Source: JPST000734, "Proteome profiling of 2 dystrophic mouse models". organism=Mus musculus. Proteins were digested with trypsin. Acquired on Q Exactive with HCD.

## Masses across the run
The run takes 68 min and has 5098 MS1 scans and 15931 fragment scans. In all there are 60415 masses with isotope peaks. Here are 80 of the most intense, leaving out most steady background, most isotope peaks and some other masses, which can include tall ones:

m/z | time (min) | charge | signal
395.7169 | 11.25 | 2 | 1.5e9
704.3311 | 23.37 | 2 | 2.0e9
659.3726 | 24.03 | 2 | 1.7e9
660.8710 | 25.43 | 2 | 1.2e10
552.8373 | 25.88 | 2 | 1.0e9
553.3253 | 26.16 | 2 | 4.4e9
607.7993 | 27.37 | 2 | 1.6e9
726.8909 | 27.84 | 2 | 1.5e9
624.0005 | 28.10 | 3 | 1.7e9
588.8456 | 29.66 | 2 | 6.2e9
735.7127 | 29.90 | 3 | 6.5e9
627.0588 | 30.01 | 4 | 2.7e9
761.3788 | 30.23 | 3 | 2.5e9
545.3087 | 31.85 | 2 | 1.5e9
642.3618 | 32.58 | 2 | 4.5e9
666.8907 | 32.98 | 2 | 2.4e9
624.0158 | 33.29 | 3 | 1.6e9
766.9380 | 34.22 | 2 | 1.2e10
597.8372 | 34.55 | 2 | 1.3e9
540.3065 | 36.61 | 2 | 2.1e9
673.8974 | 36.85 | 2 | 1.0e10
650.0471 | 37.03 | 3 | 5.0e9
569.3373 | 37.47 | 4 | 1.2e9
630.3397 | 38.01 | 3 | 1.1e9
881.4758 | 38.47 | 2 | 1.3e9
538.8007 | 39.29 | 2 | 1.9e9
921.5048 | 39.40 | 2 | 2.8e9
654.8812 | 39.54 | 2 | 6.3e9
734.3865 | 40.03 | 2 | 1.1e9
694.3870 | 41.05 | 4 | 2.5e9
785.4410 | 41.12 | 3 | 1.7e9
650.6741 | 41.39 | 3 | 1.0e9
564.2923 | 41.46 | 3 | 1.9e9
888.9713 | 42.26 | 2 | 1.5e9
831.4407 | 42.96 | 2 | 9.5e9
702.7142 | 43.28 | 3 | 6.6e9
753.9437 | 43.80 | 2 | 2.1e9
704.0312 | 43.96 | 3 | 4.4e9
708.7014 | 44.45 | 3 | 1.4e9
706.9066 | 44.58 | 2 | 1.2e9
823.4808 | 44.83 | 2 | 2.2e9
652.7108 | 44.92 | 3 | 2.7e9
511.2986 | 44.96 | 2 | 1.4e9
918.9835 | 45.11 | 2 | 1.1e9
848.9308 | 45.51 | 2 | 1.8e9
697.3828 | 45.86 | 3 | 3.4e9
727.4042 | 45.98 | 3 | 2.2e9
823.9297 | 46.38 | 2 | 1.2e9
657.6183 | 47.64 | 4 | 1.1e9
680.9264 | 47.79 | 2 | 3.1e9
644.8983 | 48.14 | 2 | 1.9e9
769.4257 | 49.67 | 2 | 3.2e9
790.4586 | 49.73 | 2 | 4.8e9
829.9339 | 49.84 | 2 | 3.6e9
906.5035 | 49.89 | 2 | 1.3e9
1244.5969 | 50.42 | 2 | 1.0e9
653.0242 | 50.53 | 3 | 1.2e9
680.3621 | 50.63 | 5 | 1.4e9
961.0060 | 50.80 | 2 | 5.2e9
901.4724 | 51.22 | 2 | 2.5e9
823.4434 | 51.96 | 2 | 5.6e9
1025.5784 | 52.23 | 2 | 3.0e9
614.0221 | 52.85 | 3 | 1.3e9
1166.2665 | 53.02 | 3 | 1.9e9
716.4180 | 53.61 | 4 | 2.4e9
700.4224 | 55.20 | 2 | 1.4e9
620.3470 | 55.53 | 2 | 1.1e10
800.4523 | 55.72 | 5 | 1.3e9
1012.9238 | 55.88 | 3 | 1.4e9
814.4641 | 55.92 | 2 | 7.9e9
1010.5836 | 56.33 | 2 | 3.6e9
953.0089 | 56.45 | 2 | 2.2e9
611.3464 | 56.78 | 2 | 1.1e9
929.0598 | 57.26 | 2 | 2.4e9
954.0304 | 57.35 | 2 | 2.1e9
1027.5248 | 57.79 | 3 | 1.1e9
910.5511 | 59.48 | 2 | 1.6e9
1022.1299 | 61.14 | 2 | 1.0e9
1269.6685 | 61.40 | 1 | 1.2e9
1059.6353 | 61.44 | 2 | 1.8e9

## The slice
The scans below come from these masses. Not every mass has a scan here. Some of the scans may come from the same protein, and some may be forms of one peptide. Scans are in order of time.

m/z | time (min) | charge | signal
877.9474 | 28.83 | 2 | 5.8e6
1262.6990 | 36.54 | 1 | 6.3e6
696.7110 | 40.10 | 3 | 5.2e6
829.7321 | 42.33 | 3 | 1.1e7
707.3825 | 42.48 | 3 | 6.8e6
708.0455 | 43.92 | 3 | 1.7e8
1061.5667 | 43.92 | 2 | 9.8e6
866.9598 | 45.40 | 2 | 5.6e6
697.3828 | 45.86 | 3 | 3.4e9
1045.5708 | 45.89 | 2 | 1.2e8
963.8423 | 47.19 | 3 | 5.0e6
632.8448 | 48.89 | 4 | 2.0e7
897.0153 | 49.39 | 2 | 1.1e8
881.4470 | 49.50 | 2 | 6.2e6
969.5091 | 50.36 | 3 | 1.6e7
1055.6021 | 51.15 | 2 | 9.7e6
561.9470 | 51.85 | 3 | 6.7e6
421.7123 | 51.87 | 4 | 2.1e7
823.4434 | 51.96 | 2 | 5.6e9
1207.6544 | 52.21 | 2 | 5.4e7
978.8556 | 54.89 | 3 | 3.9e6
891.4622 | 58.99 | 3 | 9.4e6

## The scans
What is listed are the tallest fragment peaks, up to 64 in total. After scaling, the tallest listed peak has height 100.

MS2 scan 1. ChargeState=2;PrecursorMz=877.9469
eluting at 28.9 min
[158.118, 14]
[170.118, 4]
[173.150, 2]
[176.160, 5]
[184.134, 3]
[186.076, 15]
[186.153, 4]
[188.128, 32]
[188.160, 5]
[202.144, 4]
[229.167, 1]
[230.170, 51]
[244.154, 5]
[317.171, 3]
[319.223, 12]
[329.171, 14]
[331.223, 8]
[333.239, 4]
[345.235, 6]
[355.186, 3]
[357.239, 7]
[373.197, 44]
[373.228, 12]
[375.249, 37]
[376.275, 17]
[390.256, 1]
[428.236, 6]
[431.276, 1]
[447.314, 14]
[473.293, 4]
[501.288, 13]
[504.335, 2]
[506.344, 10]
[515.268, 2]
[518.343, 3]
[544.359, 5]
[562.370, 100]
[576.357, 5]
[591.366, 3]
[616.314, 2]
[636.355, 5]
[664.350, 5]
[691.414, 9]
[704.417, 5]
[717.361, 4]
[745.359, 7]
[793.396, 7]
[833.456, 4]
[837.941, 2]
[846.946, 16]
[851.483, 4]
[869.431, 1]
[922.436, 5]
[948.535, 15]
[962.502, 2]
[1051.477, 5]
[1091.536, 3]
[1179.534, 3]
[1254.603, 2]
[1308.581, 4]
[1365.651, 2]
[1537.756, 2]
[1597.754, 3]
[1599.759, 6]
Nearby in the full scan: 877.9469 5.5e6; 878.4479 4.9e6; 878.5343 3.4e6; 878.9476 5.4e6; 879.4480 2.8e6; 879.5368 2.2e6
Proposed sequence: [TMT6plex]-E[Methyl]QYEEEQEAK[TMT6plex] (90%)
From: Myosin-4 (Myh4, Q5SX39) (or a close relative)
What each peak is:
230.170  intact tag
345.235  a1
373.228  b1
376.275  y1
447.314  y2
473.293  a2
501.288  b2
576.357  y3
636.355  a3
664.350  b3
704.417  y4
793.396  b4
833.456  y5
869.431  p-NH3 2+
922.436  b5
962.502  y6
1051.477  b6
1091.536  y7
1179.534  b7
1254.603  y8
1308.581  b8
1365.651  y9-NH3

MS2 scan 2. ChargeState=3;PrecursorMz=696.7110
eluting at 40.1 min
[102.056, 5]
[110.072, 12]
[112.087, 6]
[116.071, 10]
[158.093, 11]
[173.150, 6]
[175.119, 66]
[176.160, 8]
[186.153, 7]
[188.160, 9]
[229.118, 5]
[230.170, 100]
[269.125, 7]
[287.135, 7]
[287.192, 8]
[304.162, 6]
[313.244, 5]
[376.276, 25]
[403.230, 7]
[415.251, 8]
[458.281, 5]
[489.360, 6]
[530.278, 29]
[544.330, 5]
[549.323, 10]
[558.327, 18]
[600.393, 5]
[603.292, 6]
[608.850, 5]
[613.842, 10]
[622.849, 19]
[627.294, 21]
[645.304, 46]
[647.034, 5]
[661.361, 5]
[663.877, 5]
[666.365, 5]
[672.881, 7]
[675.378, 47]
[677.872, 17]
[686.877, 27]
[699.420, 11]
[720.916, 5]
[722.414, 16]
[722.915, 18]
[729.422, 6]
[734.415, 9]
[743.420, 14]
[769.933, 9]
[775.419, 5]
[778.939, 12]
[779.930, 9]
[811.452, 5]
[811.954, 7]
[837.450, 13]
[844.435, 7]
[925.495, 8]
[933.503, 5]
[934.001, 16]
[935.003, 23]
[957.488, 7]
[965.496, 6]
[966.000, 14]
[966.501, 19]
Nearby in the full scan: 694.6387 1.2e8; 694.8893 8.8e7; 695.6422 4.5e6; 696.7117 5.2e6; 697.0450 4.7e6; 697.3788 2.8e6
Proposed sequence: [TMT6plex]-GQDDLK[TMT6plex]EQLAM[Oxidation]VE[Dehydrated]R (20%) or [TMT6plex]-GQDDLK[TMT6plex]E[Dehydrated]QLAM[Oxidation]VER (20%) or something else (60%)
From: Myosin-4 (Myh4, Q5SX39), if the peptide is right
What each peak is (first sequence):
102.056  imm(E)
112.087  imm(R-NH3)
158.093  y1-NH3
175.119  y1
229.118  internal-DL
230.170  intact tag
269.125  y2-NH3
287.192  b1
415.251  b2
530.278  b3
549.323  b6-H2O 2+
558.327  b6 2+
600.393  internal-LK[TMT6plex]E
603.292  y5
613.842  b7-H2O 2+
622.849  b7 2+
627.294  b4-H2O
645.304  b4
675.378  p-CH4SO 3+
677.872  b8-H2O 2+
686.877  b8 2+
722.414  y10 2+
722.915  y10 2+ isotope
734.415  b9-H2O 2+
743.420  b9 2+
769.933  b10-H2O 2+
778.939  b10 2+
779.930  y11 2+
844.435  y7

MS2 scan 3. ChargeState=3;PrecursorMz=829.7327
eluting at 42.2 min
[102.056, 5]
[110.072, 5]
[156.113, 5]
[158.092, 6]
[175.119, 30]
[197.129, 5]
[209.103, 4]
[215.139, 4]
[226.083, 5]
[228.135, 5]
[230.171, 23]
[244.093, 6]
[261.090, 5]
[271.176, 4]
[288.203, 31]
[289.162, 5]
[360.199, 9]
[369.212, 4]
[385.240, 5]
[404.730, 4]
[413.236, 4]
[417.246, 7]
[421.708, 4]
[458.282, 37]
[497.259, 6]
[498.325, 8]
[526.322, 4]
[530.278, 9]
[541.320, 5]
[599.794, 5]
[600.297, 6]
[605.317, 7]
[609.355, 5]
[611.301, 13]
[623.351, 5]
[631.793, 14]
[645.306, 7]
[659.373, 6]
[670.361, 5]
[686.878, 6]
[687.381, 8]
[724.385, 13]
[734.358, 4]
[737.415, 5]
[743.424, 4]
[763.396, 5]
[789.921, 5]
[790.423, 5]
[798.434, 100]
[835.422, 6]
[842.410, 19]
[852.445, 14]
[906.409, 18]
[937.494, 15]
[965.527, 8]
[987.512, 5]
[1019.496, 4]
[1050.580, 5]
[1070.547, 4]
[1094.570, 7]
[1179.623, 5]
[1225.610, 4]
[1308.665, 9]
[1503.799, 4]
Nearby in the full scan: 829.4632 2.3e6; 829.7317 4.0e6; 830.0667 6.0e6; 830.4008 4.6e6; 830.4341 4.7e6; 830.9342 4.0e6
Proposed sequence: [TMT6plex]-K[Succinyl]M[Oxidation]EGDLNEMEIQLNHANR (90%)
From: Myosin-4 (Myh4, Q5SX39) (or a close relative)
What each peak is:
102.056  imm(E)
110.072  imm(H)
158.092  y1-NH3
175.119  y1
230.171  intact tag
289.162  y2
360.199  y3
458.282  b1
497.259  y4
541.320  b2-CH4SO
605.317  b2
611.301  y5
631.793  b8 2+
670.361  b3-CH4SO
724.385  y6
734.358  b3
835.422  y7-NH3
842.410  b5-CH4SO
852.445  y7
906.409  b5
965.527  y8
1019.496  b6
1094.570  y9
1225.610  y10

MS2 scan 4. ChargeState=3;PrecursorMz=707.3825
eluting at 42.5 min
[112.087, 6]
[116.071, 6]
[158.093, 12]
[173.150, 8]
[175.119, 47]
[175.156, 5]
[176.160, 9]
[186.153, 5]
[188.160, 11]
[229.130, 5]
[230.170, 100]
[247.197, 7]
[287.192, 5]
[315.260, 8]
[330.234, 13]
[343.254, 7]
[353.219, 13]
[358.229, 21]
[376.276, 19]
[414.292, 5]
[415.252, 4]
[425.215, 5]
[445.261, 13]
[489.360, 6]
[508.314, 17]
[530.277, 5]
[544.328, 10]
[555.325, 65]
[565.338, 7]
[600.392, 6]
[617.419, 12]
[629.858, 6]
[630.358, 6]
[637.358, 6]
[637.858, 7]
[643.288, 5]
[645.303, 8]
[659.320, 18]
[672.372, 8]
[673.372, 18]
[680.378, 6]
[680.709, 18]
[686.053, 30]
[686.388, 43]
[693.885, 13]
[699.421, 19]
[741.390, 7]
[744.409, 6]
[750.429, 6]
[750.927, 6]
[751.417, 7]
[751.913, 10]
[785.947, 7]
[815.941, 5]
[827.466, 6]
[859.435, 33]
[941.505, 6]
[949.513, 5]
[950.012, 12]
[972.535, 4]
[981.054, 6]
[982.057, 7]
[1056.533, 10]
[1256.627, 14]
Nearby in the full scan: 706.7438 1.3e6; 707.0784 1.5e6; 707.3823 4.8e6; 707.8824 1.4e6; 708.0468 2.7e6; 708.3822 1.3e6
Proposed sequence: no confident match

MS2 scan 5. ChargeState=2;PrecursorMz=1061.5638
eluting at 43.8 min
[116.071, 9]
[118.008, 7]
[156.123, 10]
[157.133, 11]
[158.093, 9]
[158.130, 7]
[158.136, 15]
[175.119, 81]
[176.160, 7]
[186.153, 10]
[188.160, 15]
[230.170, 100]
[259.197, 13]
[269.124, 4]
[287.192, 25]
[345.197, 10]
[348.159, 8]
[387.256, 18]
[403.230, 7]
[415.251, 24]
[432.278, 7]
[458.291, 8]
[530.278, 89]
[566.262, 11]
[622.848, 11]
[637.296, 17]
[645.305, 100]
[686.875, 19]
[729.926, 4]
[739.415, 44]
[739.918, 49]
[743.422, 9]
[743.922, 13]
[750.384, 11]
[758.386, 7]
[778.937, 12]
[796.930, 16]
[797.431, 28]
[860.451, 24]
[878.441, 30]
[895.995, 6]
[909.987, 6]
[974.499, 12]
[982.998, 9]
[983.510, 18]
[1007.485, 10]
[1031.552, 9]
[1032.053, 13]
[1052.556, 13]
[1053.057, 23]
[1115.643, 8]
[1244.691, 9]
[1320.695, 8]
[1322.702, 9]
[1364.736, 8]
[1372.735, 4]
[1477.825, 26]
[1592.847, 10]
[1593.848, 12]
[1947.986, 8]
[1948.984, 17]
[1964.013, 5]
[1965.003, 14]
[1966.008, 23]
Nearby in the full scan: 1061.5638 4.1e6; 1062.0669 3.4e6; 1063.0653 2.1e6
Proposed sequence: [TMT6plex]-GQDDLK[TMT6plex]EQLAM[Dioxidation]VER (90%)
From: Myosin-4 (Myh4, Q5SX39)
What each peak is:
158.093  y1-NH3
175.119  y1
230.170  intact tag
259.197  a1
287.192  b1
348.159  internal-LAM[Dioxidation]
387.256  a2
403.230  y3
415.251  b2
530.278  b3
566.262  y4
622.848  b7 2+
637.296  y5
645.305  b4
686.875  b8 2+
739.415  y10 2+
739.918  y10 2+ isotope
743.422  b9 2+
743.922  b9 2+ isotope
750.384  y6
758.386  b5
778.937  b10 2+
796.930  y11 2+
797.431  y11 2+ isotope
860.451  b11 2+
878.441  y7
909.987  b12 2+
974.499  b13 2+
1007.485  y8
1052.556  p-H2O 2+
1053.057  p-NH3 2+
1115.643  b6
1244.691  b7
1364.736  y9
1372.735  b8
1477.825  y10
1592.847  y11
1593.848  y11 isotope
1947.986  b13
1948.984  b13 isotope

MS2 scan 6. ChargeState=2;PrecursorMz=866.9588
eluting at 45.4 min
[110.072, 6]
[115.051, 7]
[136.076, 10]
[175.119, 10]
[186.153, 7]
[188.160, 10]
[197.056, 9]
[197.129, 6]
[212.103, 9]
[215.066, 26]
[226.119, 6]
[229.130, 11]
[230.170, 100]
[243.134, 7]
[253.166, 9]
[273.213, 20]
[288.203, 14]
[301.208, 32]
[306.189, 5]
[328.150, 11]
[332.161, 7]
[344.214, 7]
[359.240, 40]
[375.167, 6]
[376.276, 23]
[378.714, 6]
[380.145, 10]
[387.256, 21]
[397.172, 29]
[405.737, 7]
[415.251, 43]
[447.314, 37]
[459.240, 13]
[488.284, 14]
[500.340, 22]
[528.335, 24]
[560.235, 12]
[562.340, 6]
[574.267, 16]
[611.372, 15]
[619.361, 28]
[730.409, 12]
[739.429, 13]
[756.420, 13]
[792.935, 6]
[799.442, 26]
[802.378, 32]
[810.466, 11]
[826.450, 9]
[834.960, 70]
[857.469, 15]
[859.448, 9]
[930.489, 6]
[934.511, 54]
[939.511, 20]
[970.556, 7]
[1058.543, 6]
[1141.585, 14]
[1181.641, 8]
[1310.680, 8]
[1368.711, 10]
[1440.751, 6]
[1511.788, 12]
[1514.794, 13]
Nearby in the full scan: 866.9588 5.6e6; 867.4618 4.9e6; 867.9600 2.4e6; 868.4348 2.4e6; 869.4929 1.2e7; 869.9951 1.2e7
Proposed sequence: [TMT6plex]-ANLM[Oxidation]QAEIEELRA (99%)
From: Myosin-4 (Myh4, Q5SX39)
What each peak is:
229.130  y2-NH3
230.170  intact tag
273.213  a1
301.208  b1
359.240  y3
375.167  internal-NLM[Oxidation]
387.256  a2
415.251  b2
488.284  y4
500.340  a3
528.335  b3
611.372  b4-CH4SO
730.409  y6
739.429  b5-CH4SO
810.466  b6-CH4SO
834.960  p-CH4SO 2+
859.448  y7
930.489  y8
939.511  b7-CH4SO
1058.543  y9
1141.585  y10-CH4SO
1181.641  b9-CH4SO
1310.680  b10-CH4SO
1368.711  y12-CH4SO

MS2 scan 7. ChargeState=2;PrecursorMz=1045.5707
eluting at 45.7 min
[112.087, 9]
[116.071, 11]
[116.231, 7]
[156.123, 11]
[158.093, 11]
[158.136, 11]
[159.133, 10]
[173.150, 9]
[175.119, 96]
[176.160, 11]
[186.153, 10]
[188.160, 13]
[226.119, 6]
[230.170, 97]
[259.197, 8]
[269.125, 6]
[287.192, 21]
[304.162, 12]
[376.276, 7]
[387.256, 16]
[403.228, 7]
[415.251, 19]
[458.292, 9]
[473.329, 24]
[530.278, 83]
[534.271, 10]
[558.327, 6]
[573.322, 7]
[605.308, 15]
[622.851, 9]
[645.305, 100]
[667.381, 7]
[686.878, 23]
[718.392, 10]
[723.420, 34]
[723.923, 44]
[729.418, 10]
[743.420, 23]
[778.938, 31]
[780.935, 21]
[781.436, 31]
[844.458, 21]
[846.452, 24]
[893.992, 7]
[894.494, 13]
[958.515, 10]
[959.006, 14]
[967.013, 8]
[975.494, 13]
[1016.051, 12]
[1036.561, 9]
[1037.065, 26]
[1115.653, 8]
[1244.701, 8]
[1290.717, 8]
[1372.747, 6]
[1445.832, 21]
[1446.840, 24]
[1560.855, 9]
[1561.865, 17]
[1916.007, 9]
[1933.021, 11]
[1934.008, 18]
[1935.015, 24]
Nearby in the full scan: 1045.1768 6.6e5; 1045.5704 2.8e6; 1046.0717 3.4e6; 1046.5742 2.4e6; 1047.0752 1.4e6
Against scan 5, this peptide measures about 31.99 Da lighter. The peaks in common include scan 5's b7, b7 2+, b8, b8 2+, b9 2+, b10 2+, y1 and y3. Shifted by that mass, divided by the ion's charge: that scan's b11 2+ to 844.458, b12 2+ to 893.992, b13 to 1916.007, b13 2+ to 958.515, y4 to 534.271.
Proposed sequence: [TMT6plex]-GQDDLK[TMT6plex]EQLAMVER (99%)
From: Myosin-4 (Myh4, Q5SX39)
What each peak is:
112.087  imm(R-NH3)
158.093  y1-NH3
175.119  y1
230.170  intact tag
259.197  a1
287.192  b1
304.162  y2
387.256  a2
403.228  y3
415.251  b2
530.278  b3
534.271  y4
605.308  y5
622.851  b7 2+
645.305  b4
686.878  b8 2+
718.392  y6
723.420  y10 2+
723.923  y10 2+ isotope
743.420  b9 2+
778.938  b10 2+
780.935  y11 2+
781.436  y11 2+ isotope
844.458  b11 2+
846.452  y7
893.992  b12 2+
894.494  b12 2+ isotope
958.515  b13 2+
975.494  y8
1036.561  p-H2O 2+
1037.065  p-NH3 2+
1115.653  b6
1244.701  b7
1372.747  b8
1445.832  y10
1446.840  y10 isotope
1560.855  y11
1916.007  b13

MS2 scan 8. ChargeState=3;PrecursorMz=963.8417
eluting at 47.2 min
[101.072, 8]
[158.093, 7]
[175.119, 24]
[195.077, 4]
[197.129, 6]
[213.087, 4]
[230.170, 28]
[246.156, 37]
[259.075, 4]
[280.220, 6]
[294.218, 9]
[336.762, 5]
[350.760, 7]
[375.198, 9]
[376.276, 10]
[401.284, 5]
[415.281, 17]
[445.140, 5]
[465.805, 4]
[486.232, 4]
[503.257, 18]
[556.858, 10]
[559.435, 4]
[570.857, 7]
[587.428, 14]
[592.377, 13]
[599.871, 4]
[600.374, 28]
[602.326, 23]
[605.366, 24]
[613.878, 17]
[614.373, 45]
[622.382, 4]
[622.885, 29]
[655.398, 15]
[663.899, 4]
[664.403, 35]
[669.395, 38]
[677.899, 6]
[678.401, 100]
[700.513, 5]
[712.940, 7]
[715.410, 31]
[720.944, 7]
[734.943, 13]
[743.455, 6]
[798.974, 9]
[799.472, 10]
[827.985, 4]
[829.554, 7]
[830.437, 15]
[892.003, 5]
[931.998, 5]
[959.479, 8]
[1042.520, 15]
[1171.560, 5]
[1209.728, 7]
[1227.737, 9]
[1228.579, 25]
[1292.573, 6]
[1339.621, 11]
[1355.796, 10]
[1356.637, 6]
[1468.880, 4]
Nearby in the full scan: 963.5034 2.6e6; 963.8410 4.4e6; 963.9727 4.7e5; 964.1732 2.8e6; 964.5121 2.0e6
Proposed sequence: [TMT6plex]-K[TMT6plex]LETDISQIQ[Ammonia-loss]GEM[Oxidation]EDIVQEAR (35%) or something else (65%)
From: Myosin-4 (Myh4, Q5SX39) (or a close relative), if the peptide is right
What each peak is:
101.072  imm(Q)
158.093  y1-NH3
175.119  y1
230.170  intact tag
246.156  y2
294.218  b1 2+
350.760  b2 2+
375.198  y3
415.281  b3 2+
445.140  internal-Q[Ammonia-loss]GEM[Oxidation]
465.805  b4 2+
486.232  y4-NH3
503.257  y4
559.435  a1
570.857  b6-H2O 2+
587.428  b1
602.326  y5
614.373  b7-H2O 2+
678.401  b8-H2O 2+
700.513  b2
715.410  y6
734.943  b9-H2O 2+
799.472  b10 2+
829.554  b3
830.437  y7
959.479  y8
1042.520  y9-CH4SO
1171.560  y10-CH4SO
1227.737  b7-H2O
1228.579  y11-CH4SO
1292.573  y11
1339.621  y12-CH4SO
1355.796  b8-H2O
1468.880  b9-H2O

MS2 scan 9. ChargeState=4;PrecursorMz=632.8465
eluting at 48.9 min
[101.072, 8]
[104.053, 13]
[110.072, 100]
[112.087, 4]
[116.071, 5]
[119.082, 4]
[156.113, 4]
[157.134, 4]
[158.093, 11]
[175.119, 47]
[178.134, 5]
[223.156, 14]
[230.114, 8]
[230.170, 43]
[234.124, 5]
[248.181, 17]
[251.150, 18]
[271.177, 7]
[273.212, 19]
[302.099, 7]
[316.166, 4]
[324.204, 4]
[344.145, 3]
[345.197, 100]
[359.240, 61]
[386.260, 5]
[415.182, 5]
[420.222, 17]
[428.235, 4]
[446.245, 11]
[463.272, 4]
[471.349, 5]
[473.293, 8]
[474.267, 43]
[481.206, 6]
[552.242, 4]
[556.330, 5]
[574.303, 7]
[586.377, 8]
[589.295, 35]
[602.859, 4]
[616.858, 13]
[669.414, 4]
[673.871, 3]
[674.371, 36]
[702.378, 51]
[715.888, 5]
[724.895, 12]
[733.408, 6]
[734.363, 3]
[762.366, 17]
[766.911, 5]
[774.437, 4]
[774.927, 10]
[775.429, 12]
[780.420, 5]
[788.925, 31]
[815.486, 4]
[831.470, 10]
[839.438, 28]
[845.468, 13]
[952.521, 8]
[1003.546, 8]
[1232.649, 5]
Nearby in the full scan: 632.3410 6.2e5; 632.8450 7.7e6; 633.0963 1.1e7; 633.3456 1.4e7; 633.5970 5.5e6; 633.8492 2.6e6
Proposed sequence: [TMT6plex]-N[Deamidated]TQGMLK[TMT6plex]DTQLHLDDALR (99%)
From: Myosin-4 (Myh4, Q5SX39)
What each peak is:
101.072  imm(Q)
104.053  imm(M)
110.072  imm(H)
112.087  imm(R-NH3)
158.093  y1-NH3
175.119  y1
223.156  internal-LH-CO
230.114  internal-TQ
230.170  intact tag
251.150  internal-LH
271.177  y2-NH3
302.099  internal-DDA
344.145  internal-LDD
345.197  b1
359.240  y3
415.182  internal-LDDA
420.222  y7 2+
428.235  b2-H2O
446.245  b2
471.349  internal-LK[TMT6plex]
473.293  internal-K[TMT6plex]D
474.267  y4
481.206  internal-HLDD
574.303  b3
586.377  internal-LK[TMT6plex]D
589.295  y5
616.858  b7 2+
674.371  b8 2+
702.378  y6
715.888  b9-H2O 2+
724.895  b9 2+
762.366  b5
788.925  b10 2+
839.438  y7
845.468  b11 2+
952.521  y8

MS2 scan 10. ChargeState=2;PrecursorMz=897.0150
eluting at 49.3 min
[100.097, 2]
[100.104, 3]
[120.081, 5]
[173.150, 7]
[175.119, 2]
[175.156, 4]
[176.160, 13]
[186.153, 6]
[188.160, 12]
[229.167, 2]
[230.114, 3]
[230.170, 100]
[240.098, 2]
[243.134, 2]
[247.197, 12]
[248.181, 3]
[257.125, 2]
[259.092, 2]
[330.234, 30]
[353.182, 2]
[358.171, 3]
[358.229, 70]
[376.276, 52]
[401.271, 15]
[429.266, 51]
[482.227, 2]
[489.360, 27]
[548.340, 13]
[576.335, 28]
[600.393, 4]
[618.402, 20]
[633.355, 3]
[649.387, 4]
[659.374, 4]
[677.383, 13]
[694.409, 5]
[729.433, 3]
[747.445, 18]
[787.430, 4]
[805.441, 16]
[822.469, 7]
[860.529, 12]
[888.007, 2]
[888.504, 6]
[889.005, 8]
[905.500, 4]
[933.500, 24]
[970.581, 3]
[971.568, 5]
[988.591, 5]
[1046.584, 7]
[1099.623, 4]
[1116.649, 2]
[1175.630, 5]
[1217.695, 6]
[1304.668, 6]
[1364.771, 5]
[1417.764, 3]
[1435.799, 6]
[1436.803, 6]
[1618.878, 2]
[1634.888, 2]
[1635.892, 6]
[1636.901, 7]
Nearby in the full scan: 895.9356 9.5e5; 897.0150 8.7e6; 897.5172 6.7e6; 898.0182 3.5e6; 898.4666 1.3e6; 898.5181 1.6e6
Proposed sequence: [TMT6plex]-QAFTQQIEELK[TMT6plex] (99%)
From: Myosin-4 (Myh4, Q5SX39) (or a close relative)
What each peak is:
120.081  imm(F)
230.114  internal-TQ
230.170  intact tag
243.134  internal-IE
257.125  internal-QQ
259.092  internal-EE
330.234  a1
358.171  internal-TQQ
358.229  b1
376.276  y1
401.271  a2
429.266  b2
489.360  y2
548.340  a3
576.335  b3
600.393  y3-H2O
618.402  y3
649.387  a4
659.374  b4-H2O
677.383  b4
729.433  y4-H2O
747.445  y4
787.430  b5-H2O
805.441  b5
860.529  y5
888.007  p-H2O 2+
888.504  p-NH3 2+
889.005  p-NH3 2+ isotope
905.500  a6
933.500  b6
970.581  y6-H2O
971.568  y6-NH3
988.591  y6
1046.584  b7
1099.623  y7-NH3
1116.649  y7
1175.630  b8
1217.695  y8
1304.668  b9
1364.771  y9
1417.764  b10
1435.799  y10
1436.803  y10 isotope

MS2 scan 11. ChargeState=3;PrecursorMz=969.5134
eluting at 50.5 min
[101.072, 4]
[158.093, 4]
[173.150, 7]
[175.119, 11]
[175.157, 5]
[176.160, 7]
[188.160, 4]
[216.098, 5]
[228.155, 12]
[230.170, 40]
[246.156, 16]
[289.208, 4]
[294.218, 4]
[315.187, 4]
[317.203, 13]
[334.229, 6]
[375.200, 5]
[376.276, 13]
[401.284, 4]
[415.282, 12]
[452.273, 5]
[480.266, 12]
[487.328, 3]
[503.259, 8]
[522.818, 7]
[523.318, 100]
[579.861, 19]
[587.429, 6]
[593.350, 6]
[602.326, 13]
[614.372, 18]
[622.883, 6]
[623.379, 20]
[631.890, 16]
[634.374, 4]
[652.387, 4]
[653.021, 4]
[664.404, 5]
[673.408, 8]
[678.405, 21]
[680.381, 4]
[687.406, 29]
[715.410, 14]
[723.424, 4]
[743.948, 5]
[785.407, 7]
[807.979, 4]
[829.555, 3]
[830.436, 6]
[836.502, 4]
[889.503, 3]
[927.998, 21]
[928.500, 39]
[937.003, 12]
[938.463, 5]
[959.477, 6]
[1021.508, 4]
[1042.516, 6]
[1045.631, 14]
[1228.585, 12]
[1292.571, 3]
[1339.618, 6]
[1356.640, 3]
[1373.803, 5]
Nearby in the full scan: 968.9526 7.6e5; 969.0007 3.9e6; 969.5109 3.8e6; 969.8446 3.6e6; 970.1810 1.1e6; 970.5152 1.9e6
Proposed sequence: [TMT6plex]-K[TMT6plex]LETDISQIQGEM[Oxidation]EDIVQEAR (99%)
From: Myosin-4 (Myh4, Q5SX39) (or a close relative)
What each peak is:
101.072  imm(Q)
158.093  y1-NH3
175.119  y1
216.098  internal-SQ
230.170  intact tag
246.156  y2
294.218  b1 2+
375.200  y3
415.282  b3 2+
503.259  y4
523.318  b5 2+
579.861  b6 2+
587.429  b1
602.326  y5
614.372  b7-H2O 2+
623.379  b7 2+
678.405  b8-H2O 2+
687.406  b8 2+
715.410  y6
743.948  b9 2+
807.979  b10 2+
829.555  b3
830.436  y7
959.477  y8
1042.516  y9-CH4SO
1045.631  b5
1228.585  y11-CH4SO
1292.571  y11
1356.640  y12-CH4SO
1373.803  b8

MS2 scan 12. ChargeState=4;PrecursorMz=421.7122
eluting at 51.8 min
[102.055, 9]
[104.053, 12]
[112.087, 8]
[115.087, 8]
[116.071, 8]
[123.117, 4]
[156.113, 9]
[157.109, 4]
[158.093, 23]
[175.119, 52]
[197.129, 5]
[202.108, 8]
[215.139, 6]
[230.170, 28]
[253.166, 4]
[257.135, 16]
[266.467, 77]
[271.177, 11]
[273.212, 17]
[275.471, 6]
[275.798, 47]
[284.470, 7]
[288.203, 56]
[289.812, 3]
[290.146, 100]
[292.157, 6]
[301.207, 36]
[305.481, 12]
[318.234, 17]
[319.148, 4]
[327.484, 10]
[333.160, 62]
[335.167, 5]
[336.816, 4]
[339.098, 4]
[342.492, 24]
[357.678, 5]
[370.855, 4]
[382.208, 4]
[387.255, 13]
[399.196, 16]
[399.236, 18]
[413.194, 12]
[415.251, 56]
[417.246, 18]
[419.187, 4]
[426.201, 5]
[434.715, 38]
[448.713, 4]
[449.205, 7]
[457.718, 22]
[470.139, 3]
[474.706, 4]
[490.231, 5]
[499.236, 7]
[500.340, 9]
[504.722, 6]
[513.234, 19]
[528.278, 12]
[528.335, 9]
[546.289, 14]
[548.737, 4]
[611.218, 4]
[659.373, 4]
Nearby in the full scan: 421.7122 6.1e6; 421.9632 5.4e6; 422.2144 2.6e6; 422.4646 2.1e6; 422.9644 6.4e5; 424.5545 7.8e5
Relative to scan 6, this peptide measures about 49.08 Da lighter. The peaks in common include scan 6's b1, b2 and b3.
Proposed sequence: [TMT6plex]-ANLMQAEIEELR plus a calcium ion in place of two protons (+37.947 Da), site not determined (90%)
From: Myosin-4 (Myh4, Q5SX39)
What each peak is:
102.055  imm(E)
104.053  imm(M)
112.087  imm(R-NH3)
157.109  y1-H2O
158.093  y1-NH3
175.119  y1
230.170  intact tag
271.177  y2-NH3
273.212  a1
288.203  y2
301.207  b1
387.255  a2
399.236  y3-H2O
415.251  b2
417.246  y3
449.205  y7 2+
500.340  a3
504.722  y8-NH3 2+
513.234  y8 2+
528.278  y4-H2O
528.335  b3
546.289  y4
659.373  b4

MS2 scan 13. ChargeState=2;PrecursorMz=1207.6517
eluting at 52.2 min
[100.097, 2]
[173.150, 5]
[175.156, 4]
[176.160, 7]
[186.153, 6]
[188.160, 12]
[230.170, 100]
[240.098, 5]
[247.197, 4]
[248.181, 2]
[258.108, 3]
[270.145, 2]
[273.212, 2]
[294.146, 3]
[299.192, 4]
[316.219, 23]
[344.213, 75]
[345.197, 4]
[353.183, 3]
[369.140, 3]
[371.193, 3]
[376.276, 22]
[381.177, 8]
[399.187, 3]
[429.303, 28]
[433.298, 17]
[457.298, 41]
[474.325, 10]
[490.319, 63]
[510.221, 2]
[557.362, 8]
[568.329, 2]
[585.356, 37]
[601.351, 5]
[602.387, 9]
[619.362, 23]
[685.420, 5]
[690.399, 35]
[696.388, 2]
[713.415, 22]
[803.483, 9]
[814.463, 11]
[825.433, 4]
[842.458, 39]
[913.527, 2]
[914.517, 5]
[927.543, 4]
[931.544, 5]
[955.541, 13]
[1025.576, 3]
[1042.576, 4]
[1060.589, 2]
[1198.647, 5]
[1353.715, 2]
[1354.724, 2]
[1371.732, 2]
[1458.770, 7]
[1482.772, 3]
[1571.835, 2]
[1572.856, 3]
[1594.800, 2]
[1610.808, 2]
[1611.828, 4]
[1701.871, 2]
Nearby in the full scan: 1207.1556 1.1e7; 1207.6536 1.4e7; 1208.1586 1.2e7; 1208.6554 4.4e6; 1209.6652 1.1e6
Proposed sequence: no peptide assigned

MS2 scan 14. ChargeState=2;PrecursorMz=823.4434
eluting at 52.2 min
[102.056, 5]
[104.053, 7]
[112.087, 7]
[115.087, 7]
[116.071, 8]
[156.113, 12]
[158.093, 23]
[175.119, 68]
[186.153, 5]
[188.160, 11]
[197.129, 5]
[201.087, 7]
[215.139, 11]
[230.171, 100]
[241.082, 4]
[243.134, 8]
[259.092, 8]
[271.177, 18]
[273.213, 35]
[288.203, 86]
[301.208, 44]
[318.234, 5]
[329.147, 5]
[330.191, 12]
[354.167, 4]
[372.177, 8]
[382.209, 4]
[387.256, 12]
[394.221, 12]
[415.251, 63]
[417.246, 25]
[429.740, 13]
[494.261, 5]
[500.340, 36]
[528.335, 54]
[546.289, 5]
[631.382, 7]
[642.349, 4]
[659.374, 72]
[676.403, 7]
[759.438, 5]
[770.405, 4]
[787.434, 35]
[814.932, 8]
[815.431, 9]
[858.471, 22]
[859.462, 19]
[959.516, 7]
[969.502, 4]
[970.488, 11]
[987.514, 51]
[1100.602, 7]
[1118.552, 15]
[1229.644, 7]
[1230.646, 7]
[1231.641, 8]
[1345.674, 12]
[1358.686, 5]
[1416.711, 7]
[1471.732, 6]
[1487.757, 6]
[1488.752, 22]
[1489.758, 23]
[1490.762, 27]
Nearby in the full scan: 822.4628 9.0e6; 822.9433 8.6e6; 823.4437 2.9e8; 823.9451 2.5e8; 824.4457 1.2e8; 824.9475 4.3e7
Against scan 12, the neutral mass is about 37.95 Da lighter. The peaks in common include that scan's b1, b2, b3, b4, y1, y2, y3 and y4. Moved by the same mass, divided by the ion's charge: scan 12's y8 2+ to 494.261.
Proposed sequence: [TMT6plex]-ANLMQAEIEELR (99%)
From: Myosin-4 (Myh4, Q5SX39)
What each peak is:
102.056  imm(E)
104.053  imm(M)
112.087  imm(R-NH3)
158.093  y1-NH3
175.119  y1
201.087  internal-AE
215.139  internal-EI-CO
230.171  intact tag
241.082  internal-EE-H2O
243.134  internal-EI
259.092  internal-EE
271.177  y2-NH3
273.213  a1
288.203  y2
301.208  b1
329.147  internal-QAE
354.167  internal-EIE-H2O
372.177  internal-EIE
387.256  a2
415.251  b2
417.246  y3
494.261  y8 2+
500.340  a3
528.335  b3
546.289  y4
631.382  a4
642.349  b4-NH3
659.374  b4
759.438  a5
770.405  b5-NH3
787.434  b5
814.932  p-NH3 2+
815.431  p-NH3 2+ isotope
858.471  b6
959.516  a7
969.502  b7-H2O
970.488  b7-NH3
987.514  b7
1100.602  b8
1118.552  y9
1229.644  b9
1230.646  b9 isotope
1231.641  y10
1345.674  y11
1358.686  b10

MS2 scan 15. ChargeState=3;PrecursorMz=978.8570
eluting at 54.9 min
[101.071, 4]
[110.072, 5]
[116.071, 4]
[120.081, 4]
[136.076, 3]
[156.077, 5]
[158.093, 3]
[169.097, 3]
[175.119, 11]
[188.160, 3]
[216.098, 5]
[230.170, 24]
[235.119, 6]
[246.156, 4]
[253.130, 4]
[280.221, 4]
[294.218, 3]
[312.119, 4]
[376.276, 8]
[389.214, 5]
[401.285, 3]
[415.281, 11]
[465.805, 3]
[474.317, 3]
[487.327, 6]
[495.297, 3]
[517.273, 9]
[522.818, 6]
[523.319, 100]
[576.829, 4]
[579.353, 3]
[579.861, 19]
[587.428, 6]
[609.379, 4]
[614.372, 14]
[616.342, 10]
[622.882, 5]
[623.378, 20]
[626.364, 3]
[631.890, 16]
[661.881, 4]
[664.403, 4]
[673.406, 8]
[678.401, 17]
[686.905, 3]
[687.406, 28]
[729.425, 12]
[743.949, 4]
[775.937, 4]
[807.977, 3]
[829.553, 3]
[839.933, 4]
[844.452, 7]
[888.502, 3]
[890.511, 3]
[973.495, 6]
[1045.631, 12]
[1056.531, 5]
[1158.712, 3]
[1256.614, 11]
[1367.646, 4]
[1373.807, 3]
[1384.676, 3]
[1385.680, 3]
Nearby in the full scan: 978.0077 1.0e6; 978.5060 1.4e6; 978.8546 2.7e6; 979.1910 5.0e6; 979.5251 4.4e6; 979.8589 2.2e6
Against scan 11, the neutral mass is about 28.03 Da heavier. Recurring here: that scan's b6 2+, b7 2+, b8, b8 2+, b9 2+, b10 2+, y1 and y2.
Proposed sequence: [TMT6plex]-K[TMT6plex]LETDISQIQGE[Methyl]M[Oxidation]EDIVQE[Methyl]AR (85%) or something else (15%)
From: Myosin-4 (Myh4, Q5SX39) (or a close relative)
What each peak is:
101.071  imm(Q)
158.093  y1-NH3
175.119  y1
216.098  internal-SQ
230.170  intact tag
246.156  y2
294.218  b1 2+
389.214  y3
415.281  b3 2+
465.805  b4 2+
517.273  y4
523.319  b5 2+
579.861  b6 2+
587.428  b1
614.372  b7-H2O 2+
616.342  y5
623.378  b7 2+
678.401  b8-H2O 2+
687.406  b8 2+
729.425  y6
743.949  b9 2+
807.977  b10 2+
829.553  b3
844.452  y7
973.495  y8
1045.631  b5
1056.531  y9-CH4SO
1158.712  b6
1256.614  y11-CH4SO
1373.807  b8
1384.676  y12-CH4SO
1385.680  y12-CH4SO isotope

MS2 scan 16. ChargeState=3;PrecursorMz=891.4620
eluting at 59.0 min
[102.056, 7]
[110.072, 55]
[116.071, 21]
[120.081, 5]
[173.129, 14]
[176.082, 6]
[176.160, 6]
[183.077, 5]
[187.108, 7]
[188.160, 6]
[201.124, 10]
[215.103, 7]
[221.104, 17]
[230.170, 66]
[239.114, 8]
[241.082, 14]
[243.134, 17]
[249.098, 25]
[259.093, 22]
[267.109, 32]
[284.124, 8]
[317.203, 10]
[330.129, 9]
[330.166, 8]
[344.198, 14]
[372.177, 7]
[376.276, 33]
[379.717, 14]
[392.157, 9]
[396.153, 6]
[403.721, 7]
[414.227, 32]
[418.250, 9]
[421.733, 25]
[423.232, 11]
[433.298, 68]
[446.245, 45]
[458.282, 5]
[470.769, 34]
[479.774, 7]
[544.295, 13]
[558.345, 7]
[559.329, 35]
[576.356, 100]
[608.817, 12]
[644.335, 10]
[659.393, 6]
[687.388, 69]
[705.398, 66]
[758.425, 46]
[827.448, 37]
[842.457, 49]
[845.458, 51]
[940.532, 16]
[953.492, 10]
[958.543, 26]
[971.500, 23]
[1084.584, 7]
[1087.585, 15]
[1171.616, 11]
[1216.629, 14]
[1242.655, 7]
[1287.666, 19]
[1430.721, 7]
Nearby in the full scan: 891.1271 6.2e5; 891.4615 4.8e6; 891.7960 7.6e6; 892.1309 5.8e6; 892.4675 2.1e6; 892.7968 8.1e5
Proposed sequence: [TMT6plex]-SELQASLEEAE[Methyl]ASLEHEE[Methyl]GK[TMT6plex] (90%)
From: Myosin-4 (Myh4, Q5SX39)
What each peak is:
102.056  imm(E)
110.072  imm(H)
173.129  internal-SL-CO
187.108  internal-AE[Methyl]-CO
201.124  internal-SL
215.103  internal-AE[Methyl]
230.170  intact tag
239.114  internal-EH-CO
241.082  internal-EE-H2O
243.134  internal-EL
249.098  internal-EH-H2O
259.093  internal-EE
267.109  internal-EH
317.203  b1
330.129  internal-EEA
330.166  internal-SLE
344.198  y4-H2O 2+
372.177  internal-LEE
376.276  y1
396.153  internal-EHE
418.250  a2
421.733  y5 2+
433.298  y2
446.245  b2
558.345  y3-H2O
559.329  b3
576.356  y3
659.393  a4
687.388  b4
705.398  y4
758.425  b5
827.448  b6-H2O
842.457  y5
845.458  b6
940.532  b7-H2O
953.492  y6-H2O
958.543  b7
971.500  y6
1084.584  y7
1087.585  b8
1171.616  y8
1216.629  b9
1242.655  y9
1287.666  b10
1430.721  b11

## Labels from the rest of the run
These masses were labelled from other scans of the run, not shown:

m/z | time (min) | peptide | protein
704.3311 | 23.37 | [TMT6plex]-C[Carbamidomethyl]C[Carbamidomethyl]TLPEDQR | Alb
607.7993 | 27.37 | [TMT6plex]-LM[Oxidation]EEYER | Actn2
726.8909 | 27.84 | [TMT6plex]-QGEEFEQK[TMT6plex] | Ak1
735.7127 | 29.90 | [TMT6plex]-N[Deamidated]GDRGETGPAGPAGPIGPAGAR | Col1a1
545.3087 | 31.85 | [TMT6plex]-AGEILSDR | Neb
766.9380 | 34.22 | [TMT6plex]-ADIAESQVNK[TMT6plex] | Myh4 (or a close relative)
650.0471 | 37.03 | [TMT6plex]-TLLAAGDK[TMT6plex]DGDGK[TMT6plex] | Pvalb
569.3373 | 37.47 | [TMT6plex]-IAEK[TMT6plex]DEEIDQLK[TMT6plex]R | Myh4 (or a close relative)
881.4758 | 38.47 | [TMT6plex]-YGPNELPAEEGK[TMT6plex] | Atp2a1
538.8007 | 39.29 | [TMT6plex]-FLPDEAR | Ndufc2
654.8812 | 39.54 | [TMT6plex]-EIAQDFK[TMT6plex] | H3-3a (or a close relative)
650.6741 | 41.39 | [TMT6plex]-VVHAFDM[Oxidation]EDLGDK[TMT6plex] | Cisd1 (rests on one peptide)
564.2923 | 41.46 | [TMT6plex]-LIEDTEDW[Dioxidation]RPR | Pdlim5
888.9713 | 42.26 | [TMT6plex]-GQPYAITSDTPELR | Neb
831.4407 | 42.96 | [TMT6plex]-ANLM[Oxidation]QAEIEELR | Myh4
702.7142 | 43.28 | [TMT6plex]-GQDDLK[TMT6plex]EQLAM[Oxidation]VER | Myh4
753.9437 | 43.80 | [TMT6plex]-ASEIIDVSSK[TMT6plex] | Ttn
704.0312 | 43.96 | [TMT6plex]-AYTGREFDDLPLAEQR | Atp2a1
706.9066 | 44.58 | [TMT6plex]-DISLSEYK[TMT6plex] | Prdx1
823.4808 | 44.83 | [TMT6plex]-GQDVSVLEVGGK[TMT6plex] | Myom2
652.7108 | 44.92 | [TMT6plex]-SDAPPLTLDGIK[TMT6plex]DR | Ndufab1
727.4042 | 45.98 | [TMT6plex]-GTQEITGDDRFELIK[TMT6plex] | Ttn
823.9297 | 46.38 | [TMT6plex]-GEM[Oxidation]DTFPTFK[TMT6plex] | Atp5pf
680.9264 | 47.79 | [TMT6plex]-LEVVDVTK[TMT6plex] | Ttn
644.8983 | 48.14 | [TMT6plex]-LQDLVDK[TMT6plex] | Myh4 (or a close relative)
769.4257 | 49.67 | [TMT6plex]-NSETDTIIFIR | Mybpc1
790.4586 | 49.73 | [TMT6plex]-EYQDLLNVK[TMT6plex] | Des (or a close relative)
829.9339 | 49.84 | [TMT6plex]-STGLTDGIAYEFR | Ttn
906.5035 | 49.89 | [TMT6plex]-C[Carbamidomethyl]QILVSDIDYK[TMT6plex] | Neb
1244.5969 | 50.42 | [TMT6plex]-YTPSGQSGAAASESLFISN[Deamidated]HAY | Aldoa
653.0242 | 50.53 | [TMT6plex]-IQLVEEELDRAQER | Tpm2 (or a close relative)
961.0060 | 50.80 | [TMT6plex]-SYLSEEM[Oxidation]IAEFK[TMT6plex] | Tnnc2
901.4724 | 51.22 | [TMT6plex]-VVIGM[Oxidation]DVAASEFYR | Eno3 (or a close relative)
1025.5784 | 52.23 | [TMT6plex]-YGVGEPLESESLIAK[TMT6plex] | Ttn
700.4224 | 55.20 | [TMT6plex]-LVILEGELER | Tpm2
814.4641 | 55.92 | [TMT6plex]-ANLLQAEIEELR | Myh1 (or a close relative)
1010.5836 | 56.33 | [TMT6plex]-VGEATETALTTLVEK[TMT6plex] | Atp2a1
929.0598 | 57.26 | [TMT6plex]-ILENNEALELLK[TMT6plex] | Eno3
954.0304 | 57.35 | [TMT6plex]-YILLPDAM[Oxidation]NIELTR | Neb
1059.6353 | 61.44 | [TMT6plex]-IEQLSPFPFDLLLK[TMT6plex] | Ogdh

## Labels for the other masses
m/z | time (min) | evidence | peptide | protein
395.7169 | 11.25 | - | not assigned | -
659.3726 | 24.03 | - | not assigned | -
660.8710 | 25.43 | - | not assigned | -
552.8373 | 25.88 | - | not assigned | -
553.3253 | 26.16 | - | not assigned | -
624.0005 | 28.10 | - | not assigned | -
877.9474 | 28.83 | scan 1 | [TMT6plex]-E[Methyl]QYEEEQEAK[TMT6plex] | Myh4 (or a close relative)
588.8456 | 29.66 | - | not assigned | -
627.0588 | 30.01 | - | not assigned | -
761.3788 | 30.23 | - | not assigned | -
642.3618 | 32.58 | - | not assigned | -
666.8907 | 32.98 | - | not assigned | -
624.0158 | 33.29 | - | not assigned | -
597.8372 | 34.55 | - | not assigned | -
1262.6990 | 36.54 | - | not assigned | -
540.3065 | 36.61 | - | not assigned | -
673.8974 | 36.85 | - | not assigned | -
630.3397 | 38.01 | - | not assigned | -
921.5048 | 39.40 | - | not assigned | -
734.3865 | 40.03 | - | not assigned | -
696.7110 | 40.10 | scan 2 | [TMT6plex]-GQDDLK[TMT6plex]EQLAM[Oxidation]VE[Dehydrated]R (only a guess) | Myh4, if the peptide is right
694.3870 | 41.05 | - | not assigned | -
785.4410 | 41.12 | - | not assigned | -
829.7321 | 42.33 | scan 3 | [TMT6plex]-K[Succinyl]M[Oxidation]EGDLNEMEIQLNHANR | Myh4 (or a close relative)
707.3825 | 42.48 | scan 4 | not assigned | -
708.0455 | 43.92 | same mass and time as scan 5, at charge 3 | [TMT6plex]-GQDDLK[TMT6plex]EQLAM[Dioxidation]VER | Myh4
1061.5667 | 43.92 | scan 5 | [TMT6plex]-GQDDLK[TMT6plex]EQLAM[Dioxidation]VER | Myh4
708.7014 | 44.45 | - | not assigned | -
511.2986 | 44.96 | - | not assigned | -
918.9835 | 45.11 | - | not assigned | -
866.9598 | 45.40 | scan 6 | [TMT6plex]-ANLM[Oxidation]QAEIEELRA | Myh4
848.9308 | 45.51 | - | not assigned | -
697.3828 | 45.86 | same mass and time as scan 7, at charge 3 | [TMT6plex]-GQDDLK[TMT6plex]EQLAMVER | Myh4
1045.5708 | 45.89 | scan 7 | [TMT6plex]-GQDDLK[TMT6plex]EQLAMVER | Myh4
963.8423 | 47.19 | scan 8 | [TMT6plex]-K[TMT6plex]LETDISQIQ[Ammonia-loss]GEM[Oxidation]EDIVQEAR (only a guess) | Myh4 (or a close relative), if the peptide is right
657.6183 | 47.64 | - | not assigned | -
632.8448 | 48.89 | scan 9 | [TMT6plex]-N[Deamidated]TQGMLK[TMT6plex]DTQLHLDDALR | Myh4
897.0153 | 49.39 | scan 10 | [TMT6plex]-QAFTQQIEELK[TMT6plex] | Myh4 (or a close relative)
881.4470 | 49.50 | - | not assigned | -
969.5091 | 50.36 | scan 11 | [TMT6plex]-K[TMT6plex]LETDISQIQGEM[Oxidation]EDIVQEAR | Myh4 (or a close relative)
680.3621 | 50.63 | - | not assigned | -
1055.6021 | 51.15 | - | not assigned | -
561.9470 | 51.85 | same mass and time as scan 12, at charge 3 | [TMT6plex]-ANLMQAEIEELR with a calcium ion in place of two protons (+37.947 Da) (unlocalised) | Myh4
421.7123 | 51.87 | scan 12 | [TMT6plex]-ANLMQAEIEELR plus a calcium ion in place of two protons (+37.947 Da), site not determined | Myh4
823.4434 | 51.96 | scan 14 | [TMT6plex]-ANLMQAEIEELR | Myh4
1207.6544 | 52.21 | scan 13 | not assigned | -
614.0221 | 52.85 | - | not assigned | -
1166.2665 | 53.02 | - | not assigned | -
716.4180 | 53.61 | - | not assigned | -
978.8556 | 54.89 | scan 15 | [TMT6plex]-K[TMT6plex]LETDISQIQGE[Methyl]M[Oxidation]EDIVQE[Methyl]AR | Myh4 (or a close relative)
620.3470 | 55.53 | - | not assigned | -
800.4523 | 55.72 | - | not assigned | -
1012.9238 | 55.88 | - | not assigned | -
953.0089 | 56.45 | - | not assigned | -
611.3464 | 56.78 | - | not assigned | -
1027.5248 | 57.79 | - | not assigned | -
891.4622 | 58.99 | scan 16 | [TMT6plex]-SELQASLEEAE[Methyl]ASLEHEE[Methyl]GK[TMT6plex] | Myh4
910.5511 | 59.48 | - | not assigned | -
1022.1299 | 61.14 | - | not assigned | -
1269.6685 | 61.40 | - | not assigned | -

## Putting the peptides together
- Scans 1, 3, 5, 6, 7, 9, 10, 11, 12, 14, 15 and 16: 9 peptides of Myosin-4 (Myh4, Q5SX39). These scans cover residues 1310-1320, 1349-1358, 1542-1561, 1621-1638, 1649-1680, 1682-1694 and 1733-1753 of its 1939 residues. 4 of the peptides could also come from a close relative. Scans 2 and 8 may belong here too.